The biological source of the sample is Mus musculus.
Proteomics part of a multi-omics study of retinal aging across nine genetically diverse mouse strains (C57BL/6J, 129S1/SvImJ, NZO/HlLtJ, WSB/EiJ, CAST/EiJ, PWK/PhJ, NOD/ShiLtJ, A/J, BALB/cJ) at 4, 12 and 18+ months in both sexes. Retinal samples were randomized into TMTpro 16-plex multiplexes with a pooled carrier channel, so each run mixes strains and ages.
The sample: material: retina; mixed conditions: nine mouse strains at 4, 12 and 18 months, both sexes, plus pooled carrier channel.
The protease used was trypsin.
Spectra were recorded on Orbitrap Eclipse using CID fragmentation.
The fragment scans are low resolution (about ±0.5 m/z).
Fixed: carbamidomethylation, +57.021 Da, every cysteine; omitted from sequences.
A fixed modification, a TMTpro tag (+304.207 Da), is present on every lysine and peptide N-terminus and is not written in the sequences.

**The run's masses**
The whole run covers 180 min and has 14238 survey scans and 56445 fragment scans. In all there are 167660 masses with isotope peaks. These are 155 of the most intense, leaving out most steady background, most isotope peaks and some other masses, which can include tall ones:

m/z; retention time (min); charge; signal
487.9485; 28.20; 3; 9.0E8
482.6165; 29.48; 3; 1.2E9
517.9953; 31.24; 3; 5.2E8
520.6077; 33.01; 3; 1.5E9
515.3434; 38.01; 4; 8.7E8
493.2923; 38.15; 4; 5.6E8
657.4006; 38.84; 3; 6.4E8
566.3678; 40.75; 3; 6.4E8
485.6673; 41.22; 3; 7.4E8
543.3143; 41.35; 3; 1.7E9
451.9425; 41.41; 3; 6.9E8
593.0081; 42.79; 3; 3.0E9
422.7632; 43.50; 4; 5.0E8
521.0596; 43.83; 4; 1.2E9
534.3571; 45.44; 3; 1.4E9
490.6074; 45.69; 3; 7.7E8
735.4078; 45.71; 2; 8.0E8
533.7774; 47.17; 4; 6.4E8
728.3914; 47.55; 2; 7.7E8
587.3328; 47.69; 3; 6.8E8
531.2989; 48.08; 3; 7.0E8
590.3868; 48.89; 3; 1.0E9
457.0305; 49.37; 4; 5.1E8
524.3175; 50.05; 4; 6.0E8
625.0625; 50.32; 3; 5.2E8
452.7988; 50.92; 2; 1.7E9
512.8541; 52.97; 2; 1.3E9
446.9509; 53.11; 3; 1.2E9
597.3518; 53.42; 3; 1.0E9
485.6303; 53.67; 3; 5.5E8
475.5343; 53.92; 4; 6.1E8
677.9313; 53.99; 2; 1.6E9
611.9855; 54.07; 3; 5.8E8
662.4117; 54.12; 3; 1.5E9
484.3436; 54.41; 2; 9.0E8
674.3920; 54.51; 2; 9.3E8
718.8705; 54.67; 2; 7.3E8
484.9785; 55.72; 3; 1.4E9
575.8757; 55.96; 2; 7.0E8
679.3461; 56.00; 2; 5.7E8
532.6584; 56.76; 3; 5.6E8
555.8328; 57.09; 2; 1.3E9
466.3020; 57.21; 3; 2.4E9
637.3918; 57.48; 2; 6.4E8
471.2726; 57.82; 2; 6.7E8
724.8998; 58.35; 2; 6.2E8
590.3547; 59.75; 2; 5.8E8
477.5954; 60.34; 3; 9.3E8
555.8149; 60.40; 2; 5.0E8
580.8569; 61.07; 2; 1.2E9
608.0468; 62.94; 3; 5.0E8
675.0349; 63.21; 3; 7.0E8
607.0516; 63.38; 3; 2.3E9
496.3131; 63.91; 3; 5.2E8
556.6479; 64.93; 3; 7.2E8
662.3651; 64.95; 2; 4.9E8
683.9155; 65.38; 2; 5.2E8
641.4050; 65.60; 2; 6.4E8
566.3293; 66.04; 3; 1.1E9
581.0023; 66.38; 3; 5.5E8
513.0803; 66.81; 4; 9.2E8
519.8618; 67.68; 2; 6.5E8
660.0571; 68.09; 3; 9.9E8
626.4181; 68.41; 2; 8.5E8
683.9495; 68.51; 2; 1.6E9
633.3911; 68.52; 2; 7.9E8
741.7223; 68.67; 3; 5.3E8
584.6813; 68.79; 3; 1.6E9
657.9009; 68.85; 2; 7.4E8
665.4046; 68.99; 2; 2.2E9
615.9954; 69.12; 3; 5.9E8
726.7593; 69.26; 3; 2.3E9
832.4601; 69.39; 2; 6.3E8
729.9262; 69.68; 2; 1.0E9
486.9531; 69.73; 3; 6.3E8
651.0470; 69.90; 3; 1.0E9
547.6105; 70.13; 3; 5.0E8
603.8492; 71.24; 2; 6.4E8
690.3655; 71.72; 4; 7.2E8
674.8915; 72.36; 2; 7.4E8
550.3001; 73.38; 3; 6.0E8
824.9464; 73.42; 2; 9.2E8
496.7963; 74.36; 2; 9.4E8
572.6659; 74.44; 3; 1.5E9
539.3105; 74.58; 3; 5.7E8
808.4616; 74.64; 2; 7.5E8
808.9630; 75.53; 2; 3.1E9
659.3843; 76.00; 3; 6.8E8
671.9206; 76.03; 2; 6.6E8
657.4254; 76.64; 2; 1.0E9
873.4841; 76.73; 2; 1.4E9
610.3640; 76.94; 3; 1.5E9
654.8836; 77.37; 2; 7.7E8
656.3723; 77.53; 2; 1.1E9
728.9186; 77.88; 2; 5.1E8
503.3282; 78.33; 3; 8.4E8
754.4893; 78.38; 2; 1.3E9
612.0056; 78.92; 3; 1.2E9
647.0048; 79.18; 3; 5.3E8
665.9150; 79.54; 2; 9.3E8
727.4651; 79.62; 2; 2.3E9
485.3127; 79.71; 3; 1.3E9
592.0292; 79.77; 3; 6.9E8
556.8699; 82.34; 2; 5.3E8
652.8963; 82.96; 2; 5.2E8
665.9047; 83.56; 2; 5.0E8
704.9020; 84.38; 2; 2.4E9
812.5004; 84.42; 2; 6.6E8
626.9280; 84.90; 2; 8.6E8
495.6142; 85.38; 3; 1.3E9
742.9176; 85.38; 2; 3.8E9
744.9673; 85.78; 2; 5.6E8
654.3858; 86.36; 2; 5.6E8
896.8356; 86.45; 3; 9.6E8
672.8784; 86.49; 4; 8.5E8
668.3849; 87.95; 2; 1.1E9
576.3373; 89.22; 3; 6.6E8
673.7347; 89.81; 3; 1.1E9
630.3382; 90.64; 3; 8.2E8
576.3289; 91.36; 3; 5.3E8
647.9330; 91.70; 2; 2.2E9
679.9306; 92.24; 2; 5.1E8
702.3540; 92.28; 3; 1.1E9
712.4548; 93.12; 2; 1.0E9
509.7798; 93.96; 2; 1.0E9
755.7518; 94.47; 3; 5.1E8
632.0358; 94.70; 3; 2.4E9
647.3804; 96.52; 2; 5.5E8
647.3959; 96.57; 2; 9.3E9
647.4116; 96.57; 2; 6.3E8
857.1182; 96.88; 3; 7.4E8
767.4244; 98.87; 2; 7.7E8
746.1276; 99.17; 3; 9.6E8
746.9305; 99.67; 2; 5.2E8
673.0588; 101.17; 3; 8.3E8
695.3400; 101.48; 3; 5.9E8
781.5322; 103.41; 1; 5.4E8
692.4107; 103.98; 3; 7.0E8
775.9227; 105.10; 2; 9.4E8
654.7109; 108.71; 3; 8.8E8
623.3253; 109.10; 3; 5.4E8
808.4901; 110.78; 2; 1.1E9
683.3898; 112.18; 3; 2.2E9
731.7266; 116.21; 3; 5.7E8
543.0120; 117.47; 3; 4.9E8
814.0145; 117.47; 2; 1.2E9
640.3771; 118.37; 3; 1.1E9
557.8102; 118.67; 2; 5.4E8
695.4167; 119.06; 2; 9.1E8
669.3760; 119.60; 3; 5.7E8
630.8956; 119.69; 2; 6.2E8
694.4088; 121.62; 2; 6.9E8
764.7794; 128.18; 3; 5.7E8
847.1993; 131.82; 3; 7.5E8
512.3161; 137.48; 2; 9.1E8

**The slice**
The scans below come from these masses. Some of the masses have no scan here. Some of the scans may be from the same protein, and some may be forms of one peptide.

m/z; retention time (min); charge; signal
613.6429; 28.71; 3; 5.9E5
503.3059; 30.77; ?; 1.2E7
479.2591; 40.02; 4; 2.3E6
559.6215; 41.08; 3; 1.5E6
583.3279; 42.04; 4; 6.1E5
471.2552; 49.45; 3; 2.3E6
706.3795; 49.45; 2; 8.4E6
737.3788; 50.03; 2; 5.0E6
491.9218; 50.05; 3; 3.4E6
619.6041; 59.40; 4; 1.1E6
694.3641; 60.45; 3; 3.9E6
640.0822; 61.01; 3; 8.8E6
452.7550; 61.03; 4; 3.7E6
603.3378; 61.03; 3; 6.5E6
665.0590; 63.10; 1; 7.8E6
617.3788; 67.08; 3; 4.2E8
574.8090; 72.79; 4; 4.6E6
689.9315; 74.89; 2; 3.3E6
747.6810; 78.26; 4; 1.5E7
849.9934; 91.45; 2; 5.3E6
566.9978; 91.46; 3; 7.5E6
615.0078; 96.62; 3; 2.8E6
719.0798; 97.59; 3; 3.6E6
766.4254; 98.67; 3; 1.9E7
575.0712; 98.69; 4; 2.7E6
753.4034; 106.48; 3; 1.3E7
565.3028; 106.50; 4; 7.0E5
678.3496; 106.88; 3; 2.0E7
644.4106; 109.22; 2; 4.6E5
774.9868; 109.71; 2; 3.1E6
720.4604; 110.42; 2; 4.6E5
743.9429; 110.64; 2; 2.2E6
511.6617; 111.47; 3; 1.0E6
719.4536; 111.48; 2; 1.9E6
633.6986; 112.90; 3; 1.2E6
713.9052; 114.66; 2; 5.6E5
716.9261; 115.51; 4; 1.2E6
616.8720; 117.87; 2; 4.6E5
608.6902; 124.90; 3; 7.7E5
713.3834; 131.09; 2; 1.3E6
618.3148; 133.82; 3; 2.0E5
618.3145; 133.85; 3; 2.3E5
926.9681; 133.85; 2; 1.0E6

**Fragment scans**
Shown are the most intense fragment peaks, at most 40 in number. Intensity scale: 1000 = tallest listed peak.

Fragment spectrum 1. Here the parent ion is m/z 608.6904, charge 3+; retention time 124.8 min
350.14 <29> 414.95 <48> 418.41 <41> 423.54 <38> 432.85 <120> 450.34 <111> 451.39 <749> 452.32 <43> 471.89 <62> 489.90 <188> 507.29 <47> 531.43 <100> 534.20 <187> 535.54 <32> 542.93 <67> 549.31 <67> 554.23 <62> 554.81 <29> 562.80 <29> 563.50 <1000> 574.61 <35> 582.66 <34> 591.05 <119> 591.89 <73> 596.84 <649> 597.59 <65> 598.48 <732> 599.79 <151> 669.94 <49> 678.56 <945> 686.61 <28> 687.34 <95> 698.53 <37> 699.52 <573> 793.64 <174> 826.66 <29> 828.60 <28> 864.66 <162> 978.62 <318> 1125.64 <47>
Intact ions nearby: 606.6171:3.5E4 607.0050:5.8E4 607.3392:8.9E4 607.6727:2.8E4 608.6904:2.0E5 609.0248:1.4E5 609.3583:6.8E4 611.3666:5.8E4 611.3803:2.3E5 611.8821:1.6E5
Peak identities: y1 +K (451.39), y2 +F (598.48), y3 +T (699.52), b1 +L (418.41), b2 +I (531.43), b3 +F (678.56), b4 +D (793.64), b5 +A (864.66), b5^2 (432.85), b6 +N (978.62), b6^2 (489.90), b7 +F (1125.64), b7^2 (563.50), b9^2 +TF (687.34), y4-H2O (828.60), y5-H2O^2 (471.89), y1 13C (452.32)
Top candidate: LIFDANFTFK
P(correct): 0.99

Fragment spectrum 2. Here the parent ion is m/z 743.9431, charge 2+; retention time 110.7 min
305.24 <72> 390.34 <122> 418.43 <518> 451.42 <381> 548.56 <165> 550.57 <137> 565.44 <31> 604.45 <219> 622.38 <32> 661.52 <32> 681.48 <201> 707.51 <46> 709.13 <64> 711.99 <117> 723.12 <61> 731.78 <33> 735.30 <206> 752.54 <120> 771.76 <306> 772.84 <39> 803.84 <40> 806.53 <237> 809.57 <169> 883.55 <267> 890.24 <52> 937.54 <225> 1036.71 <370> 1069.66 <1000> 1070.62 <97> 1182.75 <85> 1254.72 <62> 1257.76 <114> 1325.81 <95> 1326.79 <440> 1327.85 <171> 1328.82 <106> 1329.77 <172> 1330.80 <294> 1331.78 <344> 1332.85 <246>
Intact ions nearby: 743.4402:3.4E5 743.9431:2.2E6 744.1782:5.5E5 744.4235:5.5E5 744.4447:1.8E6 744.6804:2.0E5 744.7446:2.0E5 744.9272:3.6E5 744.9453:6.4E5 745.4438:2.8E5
Peak identities: y1 +K (451.42), y2 +V (550.57), y3 +M (681.48), y4 +A (752.54), y5 +M (883.55), y6 +W (1069.66), b1 +I (418.43), b2 +W (604.45), b4 +MA (806.53), b5 +M (937.54), b6 +V (1036.71), a1 (390.34), a3 (707.51), y6 13C (1070.62)
Top candidate: IWMAMVK
P(correct): 0.99

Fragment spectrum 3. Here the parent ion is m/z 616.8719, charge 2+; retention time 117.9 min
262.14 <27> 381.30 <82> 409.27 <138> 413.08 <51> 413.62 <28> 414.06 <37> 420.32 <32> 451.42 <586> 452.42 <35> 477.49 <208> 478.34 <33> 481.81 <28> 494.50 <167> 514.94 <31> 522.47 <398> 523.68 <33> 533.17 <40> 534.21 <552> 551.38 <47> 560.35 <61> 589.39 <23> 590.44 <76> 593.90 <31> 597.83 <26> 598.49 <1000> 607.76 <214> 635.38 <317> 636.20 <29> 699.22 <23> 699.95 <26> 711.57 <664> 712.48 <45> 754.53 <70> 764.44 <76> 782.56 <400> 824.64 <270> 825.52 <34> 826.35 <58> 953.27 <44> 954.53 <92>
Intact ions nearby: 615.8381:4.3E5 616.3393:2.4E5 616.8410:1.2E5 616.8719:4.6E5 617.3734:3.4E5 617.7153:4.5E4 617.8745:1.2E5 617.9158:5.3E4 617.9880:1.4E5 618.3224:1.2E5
Peak identities: none
Top candidate: unknown

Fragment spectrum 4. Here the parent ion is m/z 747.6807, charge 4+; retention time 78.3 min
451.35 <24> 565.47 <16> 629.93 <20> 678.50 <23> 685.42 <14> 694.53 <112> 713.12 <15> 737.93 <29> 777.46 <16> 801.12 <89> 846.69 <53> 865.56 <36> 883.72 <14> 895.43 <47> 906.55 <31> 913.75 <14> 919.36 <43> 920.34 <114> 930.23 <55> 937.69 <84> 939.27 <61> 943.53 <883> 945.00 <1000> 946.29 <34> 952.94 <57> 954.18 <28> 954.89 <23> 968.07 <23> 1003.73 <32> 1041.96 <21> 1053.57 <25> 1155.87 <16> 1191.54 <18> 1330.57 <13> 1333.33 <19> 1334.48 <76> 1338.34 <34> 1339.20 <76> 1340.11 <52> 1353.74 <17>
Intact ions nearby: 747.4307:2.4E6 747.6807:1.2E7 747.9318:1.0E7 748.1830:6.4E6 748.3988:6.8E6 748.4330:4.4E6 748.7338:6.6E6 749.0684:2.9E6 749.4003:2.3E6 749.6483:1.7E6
Peak identities: y1 +K (451.35), y2 +K (883.72), y5^2 +EFV (629.93), y6^2 +E (694.53), y8^2 +KD (968.07), y9^2 +F (1041.96), y10^3 +E (737.93), b4 (678.50), b5 +V (777.46), b6 +E (906.55), b7 +F (1053.57), b9^2 +KD (801.12), b11^2 +EE (930.23), b12^2 +F (1003.73)
Top candidate: GCGVVEFKDEEFVKK
P(correct): 0.90

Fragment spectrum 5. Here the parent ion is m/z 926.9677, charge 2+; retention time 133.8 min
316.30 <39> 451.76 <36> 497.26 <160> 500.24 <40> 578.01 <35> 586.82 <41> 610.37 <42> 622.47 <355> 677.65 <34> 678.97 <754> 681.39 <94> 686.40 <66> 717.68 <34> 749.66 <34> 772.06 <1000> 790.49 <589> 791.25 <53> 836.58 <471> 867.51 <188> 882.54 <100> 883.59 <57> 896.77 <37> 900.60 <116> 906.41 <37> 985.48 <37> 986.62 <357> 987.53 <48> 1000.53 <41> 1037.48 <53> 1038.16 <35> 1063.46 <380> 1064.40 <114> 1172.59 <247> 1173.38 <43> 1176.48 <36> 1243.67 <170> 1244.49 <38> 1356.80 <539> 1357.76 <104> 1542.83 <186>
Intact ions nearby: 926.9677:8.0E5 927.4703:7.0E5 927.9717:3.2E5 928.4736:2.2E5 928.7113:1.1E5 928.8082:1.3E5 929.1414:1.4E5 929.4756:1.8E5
Peak identities: y3 +WEY (497.26), y4 +L (610.37), y5 +A (681.39), y7 +GE (867.51), y9 +PV (1063.46), b5 (790.49), b7 +PV (986.62), b9 +GE (1172.59), b10 +A (1243.67), b11 +L (1356.80), b12 +W (1542.83), b7 13C (987.53), y9 13C (1064.40), b10 13C (1244.49), b11 13C (1357.76)
Top candidate: ADADLPVGEALWEY
P(correct): 0.99

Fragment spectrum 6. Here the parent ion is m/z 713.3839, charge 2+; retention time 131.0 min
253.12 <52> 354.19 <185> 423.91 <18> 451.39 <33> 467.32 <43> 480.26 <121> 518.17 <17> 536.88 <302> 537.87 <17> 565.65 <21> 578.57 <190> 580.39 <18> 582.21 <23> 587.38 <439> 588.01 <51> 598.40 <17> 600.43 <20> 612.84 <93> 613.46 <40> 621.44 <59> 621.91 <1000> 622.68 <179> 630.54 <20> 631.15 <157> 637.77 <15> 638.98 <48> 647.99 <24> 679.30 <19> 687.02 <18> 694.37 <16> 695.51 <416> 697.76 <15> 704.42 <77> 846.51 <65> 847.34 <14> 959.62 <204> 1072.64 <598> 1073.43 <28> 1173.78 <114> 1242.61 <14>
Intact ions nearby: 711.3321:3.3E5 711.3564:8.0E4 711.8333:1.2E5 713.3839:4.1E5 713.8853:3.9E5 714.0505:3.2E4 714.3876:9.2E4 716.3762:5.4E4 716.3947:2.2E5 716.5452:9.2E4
Peak identities: y2 +SF (253.12), y3 +T (354.19), y4 +I (467.32), b4 (846.51), b5 +L (959.62), b6 +I (1072.64), b7 +T (1173.78), b4 13C (847.34)
Top candidate: TYYNLITSF
P(correct): 0.99

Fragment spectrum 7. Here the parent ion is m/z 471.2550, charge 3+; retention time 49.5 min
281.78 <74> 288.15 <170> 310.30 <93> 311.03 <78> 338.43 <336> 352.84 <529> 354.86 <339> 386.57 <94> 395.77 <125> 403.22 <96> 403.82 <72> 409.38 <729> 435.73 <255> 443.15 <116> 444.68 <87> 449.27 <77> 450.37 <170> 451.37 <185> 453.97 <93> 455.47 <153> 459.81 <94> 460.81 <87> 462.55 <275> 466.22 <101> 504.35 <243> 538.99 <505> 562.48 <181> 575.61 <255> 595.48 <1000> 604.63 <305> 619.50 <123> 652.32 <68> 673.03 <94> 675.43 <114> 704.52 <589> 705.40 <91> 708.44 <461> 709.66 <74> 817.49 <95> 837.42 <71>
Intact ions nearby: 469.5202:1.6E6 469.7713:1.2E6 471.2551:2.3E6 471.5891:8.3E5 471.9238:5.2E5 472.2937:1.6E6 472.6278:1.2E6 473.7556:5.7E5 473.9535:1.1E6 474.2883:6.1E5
Peak identities: y2 +YR (338.43), y3 +Q (466.22), y4 +E (595.48), y5 +I (708.44), y5^2 (354.86), y6 +E (837.42), b2 +AQ (504.35), b3 +A (575.61), b4 +E (704.52), b4^2 (352.84), b5 +I (817.49), b5^2 (409.38), b8^2 +EQY (619.50), y3-NH3 (449.27), b4 13C (705.40)
Top candidate: AQAEIEQYR
P(correct): 0.99

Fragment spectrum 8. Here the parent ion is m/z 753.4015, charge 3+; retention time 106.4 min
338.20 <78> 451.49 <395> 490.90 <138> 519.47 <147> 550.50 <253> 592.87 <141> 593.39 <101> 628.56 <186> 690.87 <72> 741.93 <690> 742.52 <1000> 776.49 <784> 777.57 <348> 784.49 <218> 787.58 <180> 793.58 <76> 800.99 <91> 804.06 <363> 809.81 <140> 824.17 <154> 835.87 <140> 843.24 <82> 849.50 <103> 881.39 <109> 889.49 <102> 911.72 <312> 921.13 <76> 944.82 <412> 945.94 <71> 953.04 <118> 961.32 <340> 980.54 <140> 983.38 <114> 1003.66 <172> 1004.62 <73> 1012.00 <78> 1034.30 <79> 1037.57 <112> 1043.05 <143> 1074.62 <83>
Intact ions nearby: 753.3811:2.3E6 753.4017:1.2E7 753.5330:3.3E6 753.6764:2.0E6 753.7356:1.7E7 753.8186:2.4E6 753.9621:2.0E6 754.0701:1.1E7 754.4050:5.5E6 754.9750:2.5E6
Peak identities: y2 +YR (338.20), y6 (776.49), y7 +L (889.49), y8 +N (1003.66), y9 +A (1074.62), b5 (881.39), b6 +V (980.54), b6^2 (490.90), b7 +G (1037.57), b7^2 (519.47), b8^2 +F (592.87), b9^2 +A (628.56), b11^2 +NL (741.93), b14^2 +PNQ (911.72), b15^2 +V (961.32), y6 13C (777.57), y8 13C (1004.62)
Top candidate: NLEGYVGFANLPNQVYR
P(correct): 0.99

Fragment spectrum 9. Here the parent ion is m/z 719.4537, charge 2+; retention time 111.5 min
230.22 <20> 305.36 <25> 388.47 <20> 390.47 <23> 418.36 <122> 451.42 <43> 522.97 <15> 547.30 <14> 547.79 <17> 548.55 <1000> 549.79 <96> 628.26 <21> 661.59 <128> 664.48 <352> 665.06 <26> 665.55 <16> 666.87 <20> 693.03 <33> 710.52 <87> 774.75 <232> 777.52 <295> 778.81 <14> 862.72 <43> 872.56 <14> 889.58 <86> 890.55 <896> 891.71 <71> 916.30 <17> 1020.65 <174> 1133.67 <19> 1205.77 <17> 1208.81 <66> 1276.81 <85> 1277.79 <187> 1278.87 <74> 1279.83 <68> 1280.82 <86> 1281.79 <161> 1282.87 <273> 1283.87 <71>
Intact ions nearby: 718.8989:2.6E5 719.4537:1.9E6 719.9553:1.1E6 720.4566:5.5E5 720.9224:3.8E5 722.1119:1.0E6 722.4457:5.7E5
Peak identities: y1 +K (451.42), y2 +P (548.55), y3 +L (661.59), y4 +L (774.75), y5 +D (889.58), y6 +M (1020.65), b1 +L (418.36), b3 +MD (664.48), b4 +L (777.52), b5 +L (890.55), a1 (390.47), a5 (862.72), p-H2O^2 (710.52), b5 13C (891.71)
Top candidate: LMDLLPK
P(correct): 0.99

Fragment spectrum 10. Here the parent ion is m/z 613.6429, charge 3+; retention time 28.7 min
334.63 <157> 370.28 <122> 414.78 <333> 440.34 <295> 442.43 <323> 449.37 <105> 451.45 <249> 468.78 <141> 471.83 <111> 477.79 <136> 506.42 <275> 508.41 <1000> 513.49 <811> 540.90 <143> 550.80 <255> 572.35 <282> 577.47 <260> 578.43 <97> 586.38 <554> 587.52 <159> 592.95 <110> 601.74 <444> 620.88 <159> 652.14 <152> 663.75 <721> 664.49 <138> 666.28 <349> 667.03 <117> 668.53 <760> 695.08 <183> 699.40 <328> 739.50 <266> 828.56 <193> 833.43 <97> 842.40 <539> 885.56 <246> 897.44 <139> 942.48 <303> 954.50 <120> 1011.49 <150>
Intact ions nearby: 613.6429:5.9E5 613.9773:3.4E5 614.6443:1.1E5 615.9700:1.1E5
Peak identities: y1 +K (451.45), y2 +G (508.41), y3 +C (668.53), y4 +C (828.56), y4^2 (414.78), y5 +G (885.56), y6 +G (942.48), y6^2 (471.83), y8^2 +GT (550.80), y10^2 +PE (663.75), y11^2 +A (699.40), b1 +H (442.43), b2 +A (513.49), b4 +PE (739.50), b4^2 (370.28), b6^2 +GT (449.37), b7 +G (954.50), b7^2 (477.79), b8^2 +G (506.42), b9^2 +C (586.38), b10^2 +C (666.28), b11^2 +G (695.08), b6-H2O^2 (440.34), b9-H2O^2 (577.47)
Top candidate: HAPEGTGGCCGK
P(correct): 0.99

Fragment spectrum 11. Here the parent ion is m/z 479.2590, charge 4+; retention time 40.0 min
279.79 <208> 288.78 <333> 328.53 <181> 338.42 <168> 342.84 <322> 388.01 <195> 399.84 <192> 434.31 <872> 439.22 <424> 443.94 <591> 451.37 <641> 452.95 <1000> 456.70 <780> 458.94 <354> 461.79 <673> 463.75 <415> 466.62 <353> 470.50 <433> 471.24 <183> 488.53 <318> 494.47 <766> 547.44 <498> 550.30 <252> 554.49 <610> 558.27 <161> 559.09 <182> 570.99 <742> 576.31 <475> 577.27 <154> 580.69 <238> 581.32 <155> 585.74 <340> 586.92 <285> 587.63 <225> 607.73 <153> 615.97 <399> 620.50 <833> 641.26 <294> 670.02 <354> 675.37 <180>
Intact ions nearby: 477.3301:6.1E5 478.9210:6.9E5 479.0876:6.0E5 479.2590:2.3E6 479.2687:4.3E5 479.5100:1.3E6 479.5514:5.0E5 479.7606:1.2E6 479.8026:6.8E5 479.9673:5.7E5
Peak identities: y3 +TYR (439.22), y4 +H (576.31), y5 +V (675.37), y6^2 +V (388.01), y9^2 +NVE (559.09), y10^2 +N (615.97), b1 +E (434.31), b2 +I (547.44), b3^2 +H (342.84), b4^2 +N (399.84), b7^2 +NVE (570.99), b8^2 +V (620.50), b9^2 +V (670.02), y4-H2O (558.27), y5^2 or y2 (338.42), y11^3 or b5^2 (456.70), y4 13C (577.27)
Top candidate: EIHNNVEVVHTYR
P(correct): 0.99

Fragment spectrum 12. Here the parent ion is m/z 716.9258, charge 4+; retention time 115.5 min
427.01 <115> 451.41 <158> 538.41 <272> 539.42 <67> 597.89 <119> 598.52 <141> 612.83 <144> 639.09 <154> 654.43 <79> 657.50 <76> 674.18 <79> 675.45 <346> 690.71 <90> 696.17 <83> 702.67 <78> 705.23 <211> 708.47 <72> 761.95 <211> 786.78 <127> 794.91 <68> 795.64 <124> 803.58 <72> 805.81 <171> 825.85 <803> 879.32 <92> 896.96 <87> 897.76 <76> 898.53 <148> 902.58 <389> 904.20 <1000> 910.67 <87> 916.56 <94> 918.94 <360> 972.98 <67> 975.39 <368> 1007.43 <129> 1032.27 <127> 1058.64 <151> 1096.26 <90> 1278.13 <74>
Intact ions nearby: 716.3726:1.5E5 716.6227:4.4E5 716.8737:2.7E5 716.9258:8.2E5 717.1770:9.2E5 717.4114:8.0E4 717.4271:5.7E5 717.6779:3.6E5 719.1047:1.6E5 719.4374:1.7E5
Peak identities: y1 +K (451.41), y2 +S (538.41), y3 +H (675.45), y4 +Q (803.58), y5 +I (916.56), y14^2 (1007.43), b2^2 +KD (427.01), b5^2 +NID (597.89), b6^2 +I (654.43), b7^2 +T (705.23), b8^2 +L (761.95), b9^2 +Q (825.85), b10^2 +W (918.94), b11^2 +L (975.39), b15^3 (805.81), y3-H2O (657.50), y5-H2O (898.53), y2 13C (539.42)
Top candidate: KDNIDITLQWLIQHSK
P(correct): 0.99

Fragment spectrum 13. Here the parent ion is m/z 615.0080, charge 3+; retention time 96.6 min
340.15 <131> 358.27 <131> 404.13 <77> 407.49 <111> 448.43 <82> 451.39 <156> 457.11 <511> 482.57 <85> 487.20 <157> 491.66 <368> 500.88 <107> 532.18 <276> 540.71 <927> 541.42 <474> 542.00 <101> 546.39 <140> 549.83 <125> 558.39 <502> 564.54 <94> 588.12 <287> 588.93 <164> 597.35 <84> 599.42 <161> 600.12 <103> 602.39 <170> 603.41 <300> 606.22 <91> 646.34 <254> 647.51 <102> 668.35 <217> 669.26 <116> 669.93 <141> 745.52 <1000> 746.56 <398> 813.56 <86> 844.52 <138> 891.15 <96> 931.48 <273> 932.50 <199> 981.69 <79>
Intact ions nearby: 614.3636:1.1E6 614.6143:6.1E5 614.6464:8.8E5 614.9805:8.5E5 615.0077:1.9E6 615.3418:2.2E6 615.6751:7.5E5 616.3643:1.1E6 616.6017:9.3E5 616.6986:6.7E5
Peak identities: y5 (646.34), y6 +V (745.52), y7 +V (844.52), y8 +S (931.48), b1 +V (404.13), b3 +PT (602.39), b5 +PN (813.56), b8^2 +VSV (549.83), b9^2 +V (599.42), b7-H2O (981.69), y5 13C (647.51), y6 13C (746.56), y8 13C (932.50)
Top candidate: VPTPNVSVVD[-18.0106]LTCR
P(correct): 0.80
Also possible: VPTPNVSVVDLT[-18.0106]CR - 0.05
The site of the modification is ambiguous.

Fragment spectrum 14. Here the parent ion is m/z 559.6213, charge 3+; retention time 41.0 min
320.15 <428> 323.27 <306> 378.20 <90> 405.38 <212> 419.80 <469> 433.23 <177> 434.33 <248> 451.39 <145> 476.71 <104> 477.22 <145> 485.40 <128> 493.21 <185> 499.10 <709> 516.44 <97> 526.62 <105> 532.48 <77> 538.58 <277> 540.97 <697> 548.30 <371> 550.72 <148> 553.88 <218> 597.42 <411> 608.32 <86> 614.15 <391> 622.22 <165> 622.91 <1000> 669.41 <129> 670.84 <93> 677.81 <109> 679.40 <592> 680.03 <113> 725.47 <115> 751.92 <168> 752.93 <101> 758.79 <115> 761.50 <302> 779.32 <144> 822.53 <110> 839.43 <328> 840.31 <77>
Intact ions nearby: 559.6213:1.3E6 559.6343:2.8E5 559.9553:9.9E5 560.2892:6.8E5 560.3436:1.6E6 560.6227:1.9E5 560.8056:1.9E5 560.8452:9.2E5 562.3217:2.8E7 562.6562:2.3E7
Peak identities: none
Top candidate: not identified

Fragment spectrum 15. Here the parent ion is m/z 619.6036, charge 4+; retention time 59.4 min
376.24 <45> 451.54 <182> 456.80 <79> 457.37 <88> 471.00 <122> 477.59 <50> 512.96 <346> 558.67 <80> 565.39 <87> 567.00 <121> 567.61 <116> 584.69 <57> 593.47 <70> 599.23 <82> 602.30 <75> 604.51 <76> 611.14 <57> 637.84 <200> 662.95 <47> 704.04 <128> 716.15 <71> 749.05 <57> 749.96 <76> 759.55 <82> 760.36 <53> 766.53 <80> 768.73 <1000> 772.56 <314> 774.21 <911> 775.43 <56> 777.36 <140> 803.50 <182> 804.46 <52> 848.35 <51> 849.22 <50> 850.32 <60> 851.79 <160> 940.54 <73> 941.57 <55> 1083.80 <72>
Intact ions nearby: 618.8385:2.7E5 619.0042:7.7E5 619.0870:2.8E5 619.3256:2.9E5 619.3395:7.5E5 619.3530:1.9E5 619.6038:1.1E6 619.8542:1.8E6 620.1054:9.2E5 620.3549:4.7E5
Peak identities: y1 +K (451.54), y2 +N (565.39), y4 +PD (777.36), y8^2 (768.73), y8^3 (512.96), y9^3 +H (558.67), b1 +A (376.24), b4 +LQW (803.50), b5 +H (940.54), b5^2 (471.00), b9^3 (567.00), b11^3 +PD (637.84), y8-H2O^2 or y4-H2O (759.55), b4 13C (804.46), b5 13C (941.57)
Top candidate: ALQWHPDKNPDNK
P(correct): 0.99

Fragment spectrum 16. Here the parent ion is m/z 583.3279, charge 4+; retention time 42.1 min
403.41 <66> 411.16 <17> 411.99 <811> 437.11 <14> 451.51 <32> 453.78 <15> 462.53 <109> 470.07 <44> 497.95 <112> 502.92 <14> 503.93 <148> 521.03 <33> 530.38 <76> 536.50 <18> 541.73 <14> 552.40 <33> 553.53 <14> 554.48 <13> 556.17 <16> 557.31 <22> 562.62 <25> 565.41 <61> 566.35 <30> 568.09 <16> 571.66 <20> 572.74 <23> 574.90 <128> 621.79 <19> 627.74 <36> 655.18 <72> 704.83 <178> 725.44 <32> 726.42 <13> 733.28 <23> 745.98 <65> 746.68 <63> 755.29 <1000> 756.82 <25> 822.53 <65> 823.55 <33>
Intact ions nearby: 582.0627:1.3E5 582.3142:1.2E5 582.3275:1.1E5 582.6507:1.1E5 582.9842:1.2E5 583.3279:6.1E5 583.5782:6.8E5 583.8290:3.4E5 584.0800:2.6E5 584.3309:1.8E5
Peak identities: y1 +K (451.51), y2 +N (565.41), y3 +C (725.44), y4^2 +P (411.99), y5^2 +T (462.53), b10^2 (704.83), b11^2 +T (755.29), b11^3 (503.93), y2 13C (566.35), y3 13C (726.42)
Top candidate: RELHGQSPVVTPCNK
P(correct): 0.99

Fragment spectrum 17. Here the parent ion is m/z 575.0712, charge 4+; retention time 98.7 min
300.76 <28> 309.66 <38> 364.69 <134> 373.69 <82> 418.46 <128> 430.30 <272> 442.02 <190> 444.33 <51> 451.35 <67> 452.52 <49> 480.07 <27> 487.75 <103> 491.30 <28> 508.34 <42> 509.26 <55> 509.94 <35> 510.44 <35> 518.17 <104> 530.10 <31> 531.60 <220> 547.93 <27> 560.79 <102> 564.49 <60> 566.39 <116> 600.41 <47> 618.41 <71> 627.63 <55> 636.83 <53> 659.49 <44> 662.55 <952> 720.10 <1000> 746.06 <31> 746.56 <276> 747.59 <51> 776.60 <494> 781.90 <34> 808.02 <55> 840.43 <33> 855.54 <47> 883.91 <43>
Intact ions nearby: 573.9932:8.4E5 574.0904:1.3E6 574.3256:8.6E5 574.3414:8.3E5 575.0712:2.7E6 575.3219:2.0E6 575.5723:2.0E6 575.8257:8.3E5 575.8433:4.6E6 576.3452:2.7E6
Peak identities: y9^2 (564.49), y11^2 +PV (662.55), y11^3 (442.02), y12^2 +D (720.10), y13^3 +L (518.17), y14^3 +Q (560.79), b1 +I (418.46), b2 +I (531.60), b3 +S (618.41), b4 +Q (746.56)
Top candidate: IISQLDPVNEHMLNTIR
P(correct): 0.99

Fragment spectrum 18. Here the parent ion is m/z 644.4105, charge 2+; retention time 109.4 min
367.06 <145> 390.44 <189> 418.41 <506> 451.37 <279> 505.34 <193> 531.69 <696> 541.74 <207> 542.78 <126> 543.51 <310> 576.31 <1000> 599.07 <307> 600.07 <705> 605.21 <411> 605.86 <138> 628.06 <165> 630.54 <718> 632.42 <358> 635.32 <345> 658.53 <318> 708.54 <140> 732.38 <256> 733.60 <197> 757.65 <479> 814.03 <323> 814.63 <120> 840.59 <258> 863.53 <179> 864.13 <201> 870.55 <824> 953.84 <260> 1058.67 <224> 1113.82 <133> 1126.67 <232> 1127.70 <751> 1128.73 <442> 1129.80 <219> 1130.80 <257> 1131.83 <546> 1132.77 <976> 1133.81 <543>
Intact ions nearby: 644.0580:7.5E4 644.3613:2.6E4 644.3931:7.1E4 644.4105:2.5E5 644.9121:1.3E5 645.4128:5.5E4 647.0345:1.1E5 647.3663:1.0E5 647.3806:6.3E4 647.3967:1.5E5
Peak identities: y5 (658.53), y6 +V (757.65), y7 +I (870.55), b1 +L (418.41), b2 +I (531.69), b3 +V (630.54), b5 +PL (840.59), b6 +L (953.84), b7 +C (1113.82), a1 (390.44), p-H2O^2 (635.32)
Top candidate: LIVPLLCR
P(correct): 0.99

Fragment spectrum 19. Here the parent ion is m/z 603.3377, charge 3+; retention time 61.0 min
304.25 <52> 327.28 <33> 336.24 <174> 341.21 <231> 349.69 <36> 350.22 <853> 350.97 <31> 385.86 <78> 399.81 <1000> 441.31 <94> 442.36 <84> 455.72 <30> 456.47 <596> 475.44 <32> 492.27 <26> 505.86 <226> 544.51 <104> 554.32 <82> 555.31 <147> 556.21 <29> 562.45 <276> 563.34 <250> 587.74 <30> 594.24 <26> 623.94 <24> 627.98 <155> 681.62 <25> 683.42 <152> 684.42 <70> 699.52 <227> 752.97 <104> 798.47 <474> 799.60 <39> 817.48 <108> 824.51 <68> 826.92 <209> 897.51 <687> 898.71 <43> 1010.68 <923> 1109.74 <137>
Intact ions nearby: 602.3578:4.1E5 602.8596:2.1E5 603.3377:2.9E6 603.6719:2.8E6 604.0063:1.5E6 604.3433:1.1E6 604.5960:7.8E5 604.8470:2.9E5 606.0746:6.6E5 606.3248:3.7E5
Peak identities: y2 +ER (304.25), y3 +H (441.31), y4 +I (554.32), y5 +E (683.42), y6 +D (798.47), y7 +V (897.51), y9 +VI (1109.74), y9^2 (555.31), y10^2 +H (623.94), b2 +GI (475.44), b3 +S (562.45), b4 +H (699.52), b4^2 (350.22), b6^2 +VI (456.47), b9^2 +VDE (627.98), b11^2 +IH (752.97), b12^2 +E (817.48), b3-H2O (544.51), b4-H2O (681.62), y6^2 or b5^2 (399.81), y8^2 or b7^2 (505.86), b7 or y8 (1010.68), y6 13C (799.60)
Top candidate: GISHVIVDEIHER
P(correct): 0.99

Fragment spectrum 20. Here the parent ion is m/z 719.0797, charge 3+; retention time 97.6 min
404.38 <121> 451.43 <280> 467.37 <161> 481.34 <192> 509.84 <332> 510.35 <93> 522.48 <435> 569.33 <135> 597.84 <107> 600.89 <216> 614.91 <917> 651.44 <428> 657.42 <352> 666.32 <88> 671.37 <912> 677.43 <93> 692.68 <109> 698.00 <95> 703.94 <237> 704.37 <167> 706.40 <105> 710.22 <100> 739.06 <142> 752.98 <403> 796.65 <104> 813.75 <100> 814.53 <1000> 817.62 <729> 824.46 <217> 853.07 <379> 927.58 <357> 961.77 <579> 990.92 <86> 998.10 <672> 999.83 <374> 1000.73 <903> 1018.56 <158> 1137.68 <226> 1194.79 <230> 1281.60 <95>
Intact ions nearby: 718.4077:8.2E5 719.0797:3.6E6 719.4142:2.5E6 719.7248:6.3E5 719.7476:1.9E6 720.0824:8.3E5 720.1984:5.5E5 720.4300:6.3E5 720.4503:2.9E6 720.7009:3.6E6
Peak identities: y1 +K (451.43), y2 +A (522.48), y3 +E (651.44), y4 +Y (814.53), y5 +L (927.58), y7 +PL (1137.68), y7^2 (569.33), y8 +G (1194.79), y8^2 (597.84), y9^2 +H (666.32), b1 +V (404.38), b3 +LC (677.43), b4 +F (824.46), b5^2 +H (481.34), b6 +G (1018.56), b6^2 (509.84), b8^2 +PL (614.91), b9^2 +L (671.37), b10^2 +Y (752.98), b11^2 +E (817.62), b12^2 +A (853.07)
Top candidate: VLCFHGPLLYEAK
P(correct): 0.99

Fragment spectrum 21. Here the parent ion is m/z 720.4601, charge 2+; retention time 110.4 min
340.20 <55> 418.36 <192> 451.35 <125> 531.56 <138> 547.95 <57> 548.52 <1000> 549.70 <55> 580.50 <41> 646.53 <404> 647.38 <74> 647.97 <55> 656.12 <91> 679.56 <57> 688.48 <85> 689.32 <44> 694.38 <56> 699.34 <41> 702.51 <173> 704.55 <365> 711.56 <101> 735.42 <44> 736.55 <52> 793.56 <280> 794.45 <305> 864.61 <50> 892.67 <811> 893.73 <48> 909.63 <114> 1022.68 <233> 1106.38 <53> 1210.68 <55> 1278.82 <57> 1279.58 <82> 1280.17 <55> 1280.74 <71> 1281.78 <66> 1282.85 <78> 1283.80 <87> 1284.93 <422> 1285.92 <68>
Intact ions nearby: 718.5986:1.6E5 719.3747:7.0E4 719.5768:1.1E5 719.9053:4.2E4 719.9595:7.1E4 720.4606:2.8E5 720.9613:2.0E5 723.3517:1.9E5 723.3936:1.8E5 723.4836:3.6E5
Peak identities: y1 +K (451.35), y2 +P (548.52), y4 +FV (794.45), y5 +D (909.63), y6 +L (1022.68), b1 +L (418.36), b2 +L (531.56), b3 +D (646.53), b4 +F (793.56), b5 +V (892.67), a5 (864.61), p-H2O^2 (711.56), y2 13C (549.70), b5 13C (893.73)
Top candidate: LLDFVPK
P(correct): 0.99

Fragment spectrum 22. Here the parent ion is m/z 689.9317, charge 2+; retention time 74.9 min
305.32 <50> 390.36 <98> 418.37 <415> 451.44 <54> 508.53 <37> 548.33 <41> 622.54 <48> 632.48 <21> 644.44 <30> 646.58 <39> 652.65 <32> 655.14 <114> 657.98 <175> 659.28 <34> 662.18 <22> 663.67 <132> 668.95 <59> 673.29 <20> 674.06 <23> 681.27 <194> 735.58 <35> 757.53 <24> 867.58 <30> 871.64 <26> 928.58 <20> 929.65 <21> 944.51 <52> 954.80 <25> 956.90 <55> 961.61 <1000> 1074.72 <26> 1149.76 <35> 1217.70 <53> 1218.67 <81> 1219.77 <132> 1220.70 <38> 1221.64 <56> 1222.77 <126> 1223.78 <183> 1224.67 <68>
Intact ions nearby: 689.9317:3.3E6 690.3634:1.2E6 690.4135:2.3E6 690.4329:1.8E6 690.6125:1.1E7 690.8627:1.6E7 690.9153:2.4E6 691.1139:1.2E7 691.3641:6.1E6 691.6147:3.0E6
Peak identities: y1 +K (451.44), y2 +G (508.53), y3 +N (622.54), y4 +L (735.58), y6 +PE (961.61), b1 +I (418.37), b3 +PE (644.44), b4 +L (757.53), b5 +N (871.64), b6 +G (928.58), a1 (390.36), p-H2O^2 (681.27)
Top candidate: IPELNGK
P(correct): 0.98

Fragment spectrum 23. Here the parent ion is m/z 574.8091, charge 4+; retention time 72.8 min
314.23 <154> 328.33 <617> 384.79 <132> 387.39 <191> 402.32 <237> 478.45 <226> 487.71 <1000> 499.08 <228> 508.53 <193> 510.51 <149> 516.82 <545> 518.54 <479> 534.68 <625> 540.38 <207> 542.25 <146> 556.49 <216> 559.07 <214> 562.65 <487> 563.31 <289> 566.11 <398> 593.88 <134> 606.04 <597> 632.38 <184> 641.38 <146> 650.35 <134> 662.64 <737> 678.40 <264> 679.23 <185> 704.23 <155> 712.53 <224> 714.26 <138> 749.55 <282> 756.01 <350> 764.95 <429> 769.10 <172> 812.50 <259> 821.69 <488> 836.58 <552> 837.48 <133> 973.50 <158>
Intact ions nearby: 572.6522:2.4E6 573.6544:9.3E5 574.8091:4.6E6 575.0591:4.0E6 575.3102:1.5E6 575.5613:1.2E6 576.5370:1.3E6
Peak identities: y4 (402.32), y6 +FE (678.40), y7 +A (749.55), y8 +S (836.58), y9 +H (973.50), y9^2 (487.71), y12^2 +NVL (650.35), y14^2 +ND (764.95), y14^3 (510.51), y15^2 +I (821.69), b2 +NV (518.54), b3^2 +H (328.33), b4^2 +I (384.79), b7^2 +NDN (556.49), b8^2 +V (606.04), b9^2 +L (662.64), b11^3 +HS (516.82), y8 13C (837.48)
Top candidate: NVHINDNVLHSAFEVGAR
P(correct): 0.99

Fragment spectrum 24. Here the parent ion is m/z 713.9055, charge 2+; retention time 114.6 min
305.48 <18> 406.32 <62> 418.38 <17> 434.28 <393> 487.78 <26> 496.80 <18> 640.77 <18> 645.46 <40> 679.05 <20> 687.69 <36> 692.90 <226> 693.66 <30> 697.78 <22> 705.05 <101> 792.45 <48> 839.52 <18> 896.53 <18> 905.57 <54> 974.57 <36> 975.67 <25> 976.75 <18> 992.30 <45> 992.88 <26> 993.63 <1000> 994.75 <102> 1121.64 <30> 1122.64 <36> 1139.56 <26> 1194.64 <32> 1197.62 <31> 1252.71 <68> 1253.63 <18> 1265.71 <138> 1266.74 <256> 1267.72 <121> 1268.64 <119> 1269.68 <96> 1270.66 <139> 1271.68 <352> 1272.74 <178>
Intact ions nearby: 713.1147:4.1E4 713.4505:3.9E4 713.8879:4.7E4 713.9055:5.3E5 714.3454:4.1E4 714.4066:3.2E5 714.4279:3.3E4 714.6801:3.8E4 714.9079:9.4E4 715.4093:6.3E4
Peak identities: y7 (839.52), y8 +G (896.53), y9 +P (993.63), b1 +E (434.28), b4 +PGG (645.46), b5 +F (792.45), b6 +L (905.57), b8 +SF (1139.56), b9 +L (1252.71), b7-H2O (974.57), b8-H2O (1121.64), b8-NH3 (1122.64), a1 (406.32), p-H2O^2 (705.05), b7-H2O 13C (975.67), y9 13C (994.75), b9 13C (1253.63)
Top candidate: EPGGFLSFLR
P(correct): 0.99

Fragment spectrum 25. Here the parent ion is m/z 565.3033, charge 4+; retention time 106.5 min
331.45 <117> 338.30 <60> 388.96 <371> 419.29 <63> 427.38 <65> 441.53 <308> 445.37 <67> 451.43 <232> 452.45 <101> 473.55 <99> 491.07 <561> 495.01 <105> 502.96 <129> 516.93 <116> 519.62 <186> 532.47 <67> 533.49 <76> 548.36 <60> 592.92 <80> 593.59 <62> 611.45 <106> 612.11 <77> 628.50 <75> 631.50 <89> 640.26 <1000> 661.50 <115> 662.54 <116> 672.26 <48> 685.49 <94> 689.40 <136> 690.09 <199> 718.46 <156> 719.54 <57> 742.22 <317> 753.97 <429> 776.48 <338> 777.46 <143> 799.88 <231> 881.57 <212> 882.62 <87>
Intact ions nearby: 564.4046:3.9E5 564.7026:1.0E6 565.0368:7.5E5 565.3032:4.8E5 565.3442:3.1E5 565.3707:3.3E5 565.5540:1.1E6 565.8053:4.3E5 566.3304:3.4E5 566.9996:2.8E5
The same neutral mass as scan 8, at another charge and at about the same time. Shared peaks include scan 8's b5, b6^2, b8^2, b9^2, b11^2, y2 and y6.
Peak identities: y2 +YR (338.30), y6 (776.48), y6^2 (388.96), y7^2 +L (445.37), y10^2 +FAN (611.45), y11^2 +G (640.26), y12^2 +V (689.40), y14^2 +GY (799.88), b2 +NL (532.47), b3 +E (661.50), b4 +G (718.46), b5 +Y (881.57), b5^2 (441.53), b6^2 +V (491.07), b8^2 +GF (592.92), b9^2 +A (628.50), b10^2 +N (685.49), b11^2 +L (742.22), y4-NH3 (548.36), b4 13C (719.54), y6 13C (777.46), b5 13C (882.62)
Top candidate: NLEGYVGFANLPNQVYR
P(correct): 0.99

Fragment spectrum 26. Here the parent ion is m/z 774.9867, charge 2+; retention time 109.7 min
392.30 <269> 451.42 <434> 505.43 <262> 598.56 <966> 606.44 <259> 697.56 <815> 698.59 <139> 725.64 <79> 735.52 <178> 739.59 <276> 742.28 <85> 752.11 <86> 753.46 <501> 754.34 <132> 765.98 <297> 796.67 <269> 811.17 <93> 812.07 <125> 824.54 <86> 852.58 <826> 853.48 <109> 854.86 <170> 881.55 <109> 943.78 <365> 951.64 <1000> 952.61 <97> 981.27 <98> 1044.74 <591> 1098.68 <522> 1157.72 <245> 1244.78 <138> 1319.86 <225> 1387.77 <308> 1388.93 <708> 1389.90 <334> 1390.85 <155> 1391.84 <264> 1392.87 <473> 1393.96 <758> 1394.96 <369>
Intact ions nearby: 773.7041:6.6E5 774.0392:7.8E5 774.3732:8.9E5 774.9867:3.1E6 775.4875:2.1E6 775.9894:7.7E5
Peak identities: y1 +K (451.42), y2 +F (598.56), y3 +V (697.56), y4 +V (796.67), y5 +F (943.78), y6 +T (1044.74), y7 +I (1157.72), b1 +S (392.30), b2 +I (505.43), b3 +T (606.44), b4 +F (753.46), b5 +V (852.58), b6 +V (951.64), b7 +F (1098.68), b4-H2O (735.52), a4 (725.64), p-H2O^2 (765.98), y3 13C (698.59), b4 13C (754.34), b5 13C (853.48), b6 13C (952.61)
Top candidate: SITFVVFK
P(correct): 0.99

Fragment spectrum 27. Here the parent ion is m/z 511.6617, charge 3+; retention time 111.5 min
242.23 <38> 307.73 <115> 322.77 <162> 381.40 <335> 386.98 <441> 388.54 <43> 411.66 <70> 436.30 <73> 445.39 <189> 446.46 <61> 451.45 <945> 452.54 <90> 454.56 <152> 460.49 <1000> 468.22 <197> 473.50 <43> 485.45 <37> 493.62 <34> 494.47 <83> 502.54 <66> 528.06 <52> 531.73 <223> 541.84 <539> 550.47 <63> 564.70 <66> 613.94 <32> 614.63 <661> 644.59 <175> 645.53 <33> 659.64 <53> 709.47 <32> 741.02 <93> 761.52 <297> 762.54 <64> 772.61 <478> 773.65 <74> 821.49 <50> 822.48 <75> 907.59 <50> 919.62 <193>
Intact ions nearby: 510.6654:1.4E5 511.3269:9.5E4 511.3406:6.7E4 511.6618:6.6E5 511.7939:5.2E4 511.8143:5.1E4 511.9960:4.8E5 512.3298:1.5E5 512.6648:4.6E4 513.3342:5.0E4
Peak identities: y1 +K (451.45), y2 +Y (614.63), y2^2 (307.73), y3 +F (761.52), y3^2 (381.40), y4^2 +Q (445.39), b3 +LLI (644.59), b3^2 (322.77), b4 +Q (772.61), b4^2 (386.98), b5 +F (919.62), b5^2 (460.49), b6^2 +Y (541.84), y1 13C (452.54), b3 13C (645.53), y3 13C (762.54), b4 13C (773.65)
Top candidate: LLIQFYK
P(correct): 0.99

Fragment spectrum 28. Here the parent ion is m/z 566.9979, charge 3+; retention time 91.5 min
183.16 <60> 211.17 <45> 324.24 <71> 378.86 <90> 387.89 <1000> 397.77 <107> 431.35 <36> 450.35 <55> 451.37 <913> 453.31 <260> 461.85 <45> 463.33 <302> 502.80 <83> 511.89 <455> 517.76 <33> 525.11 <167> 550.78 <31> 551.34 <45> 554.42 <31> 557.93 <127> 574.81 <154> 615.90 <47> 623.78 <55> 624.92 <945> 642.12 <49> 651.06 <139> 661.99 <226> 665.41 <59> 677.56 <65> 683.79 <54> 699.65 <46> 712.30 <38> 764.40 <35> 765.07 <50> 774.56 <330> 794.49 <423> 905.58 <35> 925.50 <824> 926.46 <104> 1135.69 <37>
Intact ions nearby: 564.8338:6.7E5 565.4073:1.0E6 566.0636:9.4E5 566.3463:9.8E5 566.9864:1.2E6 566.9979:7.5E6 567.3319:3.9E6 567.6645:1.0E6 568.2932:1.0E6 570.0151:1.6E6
Peak identities: y1 +K (451.37), y3 +IL (677.56), y4 +P (774.56), y4^2 (387.89), y5 +M (905.58), y5^2 (453.31), y6^2 +E (517.76), b3 +CTV (665.41), b4 +E (794.49), b4^2 (397.77), b5 +M (925.50), b5^2 (463.33), b6^2 +P (511.89), b7 +I (1135.69), b8^2 +L (624.92), y4-H2O^2 (378.86), b6-H2O^2 (502.80), b8-H2O^2 (615.90), b5 13C (926.46)
Top candidate: CTVEMPILK
P(correct): 0.99

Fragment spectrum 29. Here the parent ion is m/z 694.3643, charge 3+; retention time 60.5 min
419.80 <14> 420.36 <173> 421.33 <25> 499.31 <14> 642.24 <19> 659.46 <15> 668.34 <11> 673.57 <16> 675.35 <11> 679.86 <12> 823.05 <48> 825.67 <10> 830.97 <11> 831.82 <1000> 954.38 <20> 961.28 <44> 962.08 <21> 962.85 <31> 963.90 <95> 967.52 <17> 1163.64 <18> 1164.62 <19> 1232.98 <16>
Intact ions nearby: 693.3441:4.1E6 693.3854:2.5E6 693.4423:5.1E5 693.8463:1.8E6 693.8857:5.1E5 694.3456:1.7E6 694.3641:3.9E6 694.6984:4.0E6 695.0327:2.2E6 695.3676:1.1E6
Peak identities: y9 (967.52), y11 +PV (1163.64), y16^2 (831.82), b1 +D (420.36), b1 13C (421.33)
Top candidate: DPGTSRPVPSYGMLGSR
P(correct): 0.90

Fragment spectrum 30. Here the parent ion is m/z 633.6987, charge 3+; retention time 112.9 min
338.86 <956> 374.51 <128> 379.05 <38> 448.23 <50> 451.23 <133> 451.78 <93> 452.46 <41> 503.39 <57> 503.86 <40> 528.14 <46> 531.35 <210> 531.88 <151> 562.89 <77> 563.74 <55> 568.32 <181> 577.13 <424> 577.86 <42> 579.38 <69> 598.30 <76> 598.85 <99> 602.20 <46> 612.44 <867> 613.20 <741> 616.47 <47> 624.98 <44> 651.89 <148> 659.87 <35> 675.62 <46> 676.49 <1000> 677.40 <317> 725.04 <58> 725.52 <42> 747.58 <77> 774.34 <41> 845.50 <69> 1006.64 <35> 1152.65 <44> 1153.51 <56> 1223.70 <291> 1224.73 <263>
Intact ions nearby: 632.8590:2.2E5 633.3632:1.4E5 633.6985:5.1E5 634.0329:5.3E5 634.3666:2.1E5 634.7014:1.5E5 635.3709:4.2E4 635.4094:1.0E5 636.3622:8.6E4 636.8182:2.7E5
Peak identities: y1 +K (451.23), y2 +Q (579.38), y3 +P (676.49), y3^2 (338.86), y4 +A (747.58), y4^2 (374.51), y6^2 +CF (528.14), b4 (774.34), b5 +A (845.50), b6^2 +C (503.39), b7 +F (1152.65), b7^2 (577.13), b8 +A (1223.70), b8^2 (612.44), b10^2 +PQ (725.04), b9-H2O^2 (651.89), y3 13C (677.40), b8 13C (1224.73)
Top candidate: VWAIACFAPQK
P(correct): 0.99

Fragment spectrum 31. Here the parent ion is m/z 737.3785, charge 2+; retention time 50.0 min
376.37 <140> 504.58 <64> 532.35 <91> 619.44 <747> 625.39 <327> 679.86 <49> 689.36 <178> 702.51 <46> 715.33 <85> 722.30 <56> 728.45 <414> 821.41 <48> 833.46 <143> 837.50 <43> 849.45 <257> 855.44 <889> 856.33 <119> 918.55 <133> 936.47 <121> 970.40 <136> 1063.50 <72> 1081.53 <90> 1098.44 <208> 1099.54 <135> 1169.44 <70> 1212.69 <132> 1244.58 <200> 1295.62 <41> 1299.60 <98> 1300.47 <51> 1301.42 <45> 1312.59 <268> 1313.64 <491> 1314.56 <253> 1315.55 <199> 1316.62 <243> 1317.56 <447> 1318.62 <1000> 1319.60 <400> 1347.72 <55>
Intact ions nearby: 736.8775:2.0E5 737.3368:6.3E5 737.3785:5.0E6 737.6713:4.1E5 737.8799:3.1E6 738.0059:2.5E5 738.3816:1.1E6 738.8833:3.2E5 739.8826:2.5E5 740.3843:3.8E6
Peak identities: y5 (625.39), y7 +TE (855.44), y8 +D (970.40), y9 +Q (1098.44), b1 +A (376.37), b3 +QD (619.44), b5 +TE (849.45), b6 +S (936.47), b8 +YL (1212.69), b9 +S (1299.60), y7-H2O (837.50), b4-H2O (702.51), b6-H2O (918.55), a5 (821.41), b7-H2O or y9-NH3 (1081.53), p-H2O^2 (728.45), y7 13C (856.33), b9 13C (1300.47)
Top candidate: AQDTESYLSR
P(correct): 0.99

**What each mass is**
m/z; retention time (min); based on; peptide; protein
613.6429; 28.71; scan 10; HAPEGTGGCCGK; As3mt
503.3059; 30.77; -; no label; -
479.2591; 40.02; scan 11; EIHNNVEVVHTYR; Ndrg1
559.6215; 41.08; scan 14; no label; -
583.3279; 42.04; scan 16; RELHGQSPVVTPCNK; Cpsf6
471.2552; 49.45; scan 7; AQAEIEQYR; Atp6v1g1
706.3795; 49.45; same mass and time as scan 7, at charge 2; AQAEIEQYR; Atp6v1g1
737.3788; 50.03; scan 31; AQDTESYLSR; Ctbp2 (or a close relative)
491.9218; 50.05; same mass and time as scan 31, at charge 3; AQDTESYLSR; Ctbp2 (or a close relative)
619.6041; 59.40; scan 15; ALQWHPDKNPDNK; Dnajb2
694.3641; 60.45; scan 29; DPGTSRPVPSYGMLGSR; Ctbp2 (or a close relative)
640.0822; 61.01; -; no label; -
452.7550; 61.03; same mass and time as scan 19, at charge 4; GISHVIVDEIHER; Dhx9
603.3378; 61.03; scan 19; GISHVIVDEIHER; Dhx9
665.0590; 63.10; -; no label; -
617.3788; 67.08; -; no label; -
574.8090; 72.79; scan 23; NVHINDNVLHSAFEVGAR; Gfus
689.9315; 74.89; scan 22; IPELNGK; Gapdh (or a close relative)
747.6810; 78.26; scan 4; GCGVVEFKDEEFVKK; Myef2
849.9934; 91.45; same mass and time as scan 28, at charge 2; CTVEMPILK; Ctbp2 (or a close relative)
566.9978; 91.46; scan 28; CTVEMPILK; Ctbp2 (or a close relative)
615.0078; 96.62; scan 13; VPTPNVSVVD[-18.0106]LTCR (site uncertain); Gapdh (or a close relative)
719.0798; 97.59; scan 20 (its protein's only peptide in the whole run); VLCFHGPLLYEAK; Morf4l1 (rests on one peptide)
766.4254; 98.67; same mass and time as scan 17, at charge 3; IISQLDPVNEHMLNTIR; Dhx9
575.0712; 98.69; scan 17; IISQLDPVNEHMLNTIR; Dhx9
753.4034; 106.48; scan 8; NLEGYVGFANLPNQVYR; Septin7
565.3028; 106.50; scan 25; NLEGYVGFANLPNQVYR; Septin7
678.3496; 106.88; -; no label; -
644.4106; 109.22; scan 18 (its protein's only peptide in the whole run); LIVPLLCR; Srbd1 (rests on one peptide)
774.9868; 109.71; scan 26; SITFVVFK; Cpt1a
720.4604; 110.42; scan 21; LLDFVPK; Ank1
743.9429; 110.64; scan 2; IWMAMVK; Cpt1a
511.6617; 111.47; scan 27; LLIQFYK; Ago2 (or a close relative)
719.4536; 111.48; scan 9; LMDLLPK; Cpsf6
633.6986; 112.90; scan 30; VWAIACFAPQK; Ago1
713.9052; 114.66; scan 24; EPGGFLSFLR; Ank1
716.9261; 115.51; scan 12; KDNIDITLQWLIQHSK; Arl8a (or a close relative)
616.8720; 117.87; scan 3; no label; -
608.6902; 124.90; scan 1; LIFDANFTFK; As3mt
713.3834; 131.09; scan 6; TYYNLITSF; Enoph1
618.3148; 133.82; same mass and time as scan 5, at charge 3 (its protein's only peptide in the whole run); ADADLPVGEALWEY; Fscn2 (rests on one peptide)
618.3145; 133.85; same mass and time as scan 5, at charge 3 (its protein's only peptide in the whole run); ADADLPVGEALWEY; Fscn2 (rests on one peptide)
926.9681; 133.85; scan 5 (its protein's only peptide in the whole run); ADADLPVGEALWEY; Fscn2 (rests on one peptide)

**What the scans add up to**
- Scans 1 and 10: 2 peptides of Arsenite methyltransferase (As3mt, Q91WU5). These scans cover residues 287-296 and 361-372 of its 376 residues.
- Scans 2 and 26: 2 peptides of Carnitine O-palmitoyltransferase 1, liver isoform (Cpt1a, P97742). These scans cover residues 149-155 and 456-463 of its 773 residues.
- Scans 9 and 16: 2 peptides of Cleavage and polyadenylation specificity factor subunit 6 (Cpsf6, Q6NVF9). These scans cover residues 140-161 of its 551 residues.
- Scans 13 and 22: 2 peptides of Glyceraldehyde-3-phosphate dehydrogenase (Gapdh, P16858). These scans cover residues 219-225 and 233-246 of its 333 residues. Each could also come from a close relative.
- Scans 17 and 19: 2 peptides of ATP-dependent RNA helicase A (Dhx9, O70133). These scans cover residues 506-518 and 1121-1137 of its 1380 residues.
- Scans 21 and 24: 2 peptides of Ankyrin-1 (Ank1, Q02357). These scans cover residues 839-845 and 1331-1340 of its 1862 residues.
- Scans 28, 29 and 31: 3 peptides of Isoform 2 of C-terminal-binding protein 2 (Ctbp2, P56546-2). These scans cover residues 55-64, 121-137 and 587-595 of its 988 residues. Each could also come from a close relative.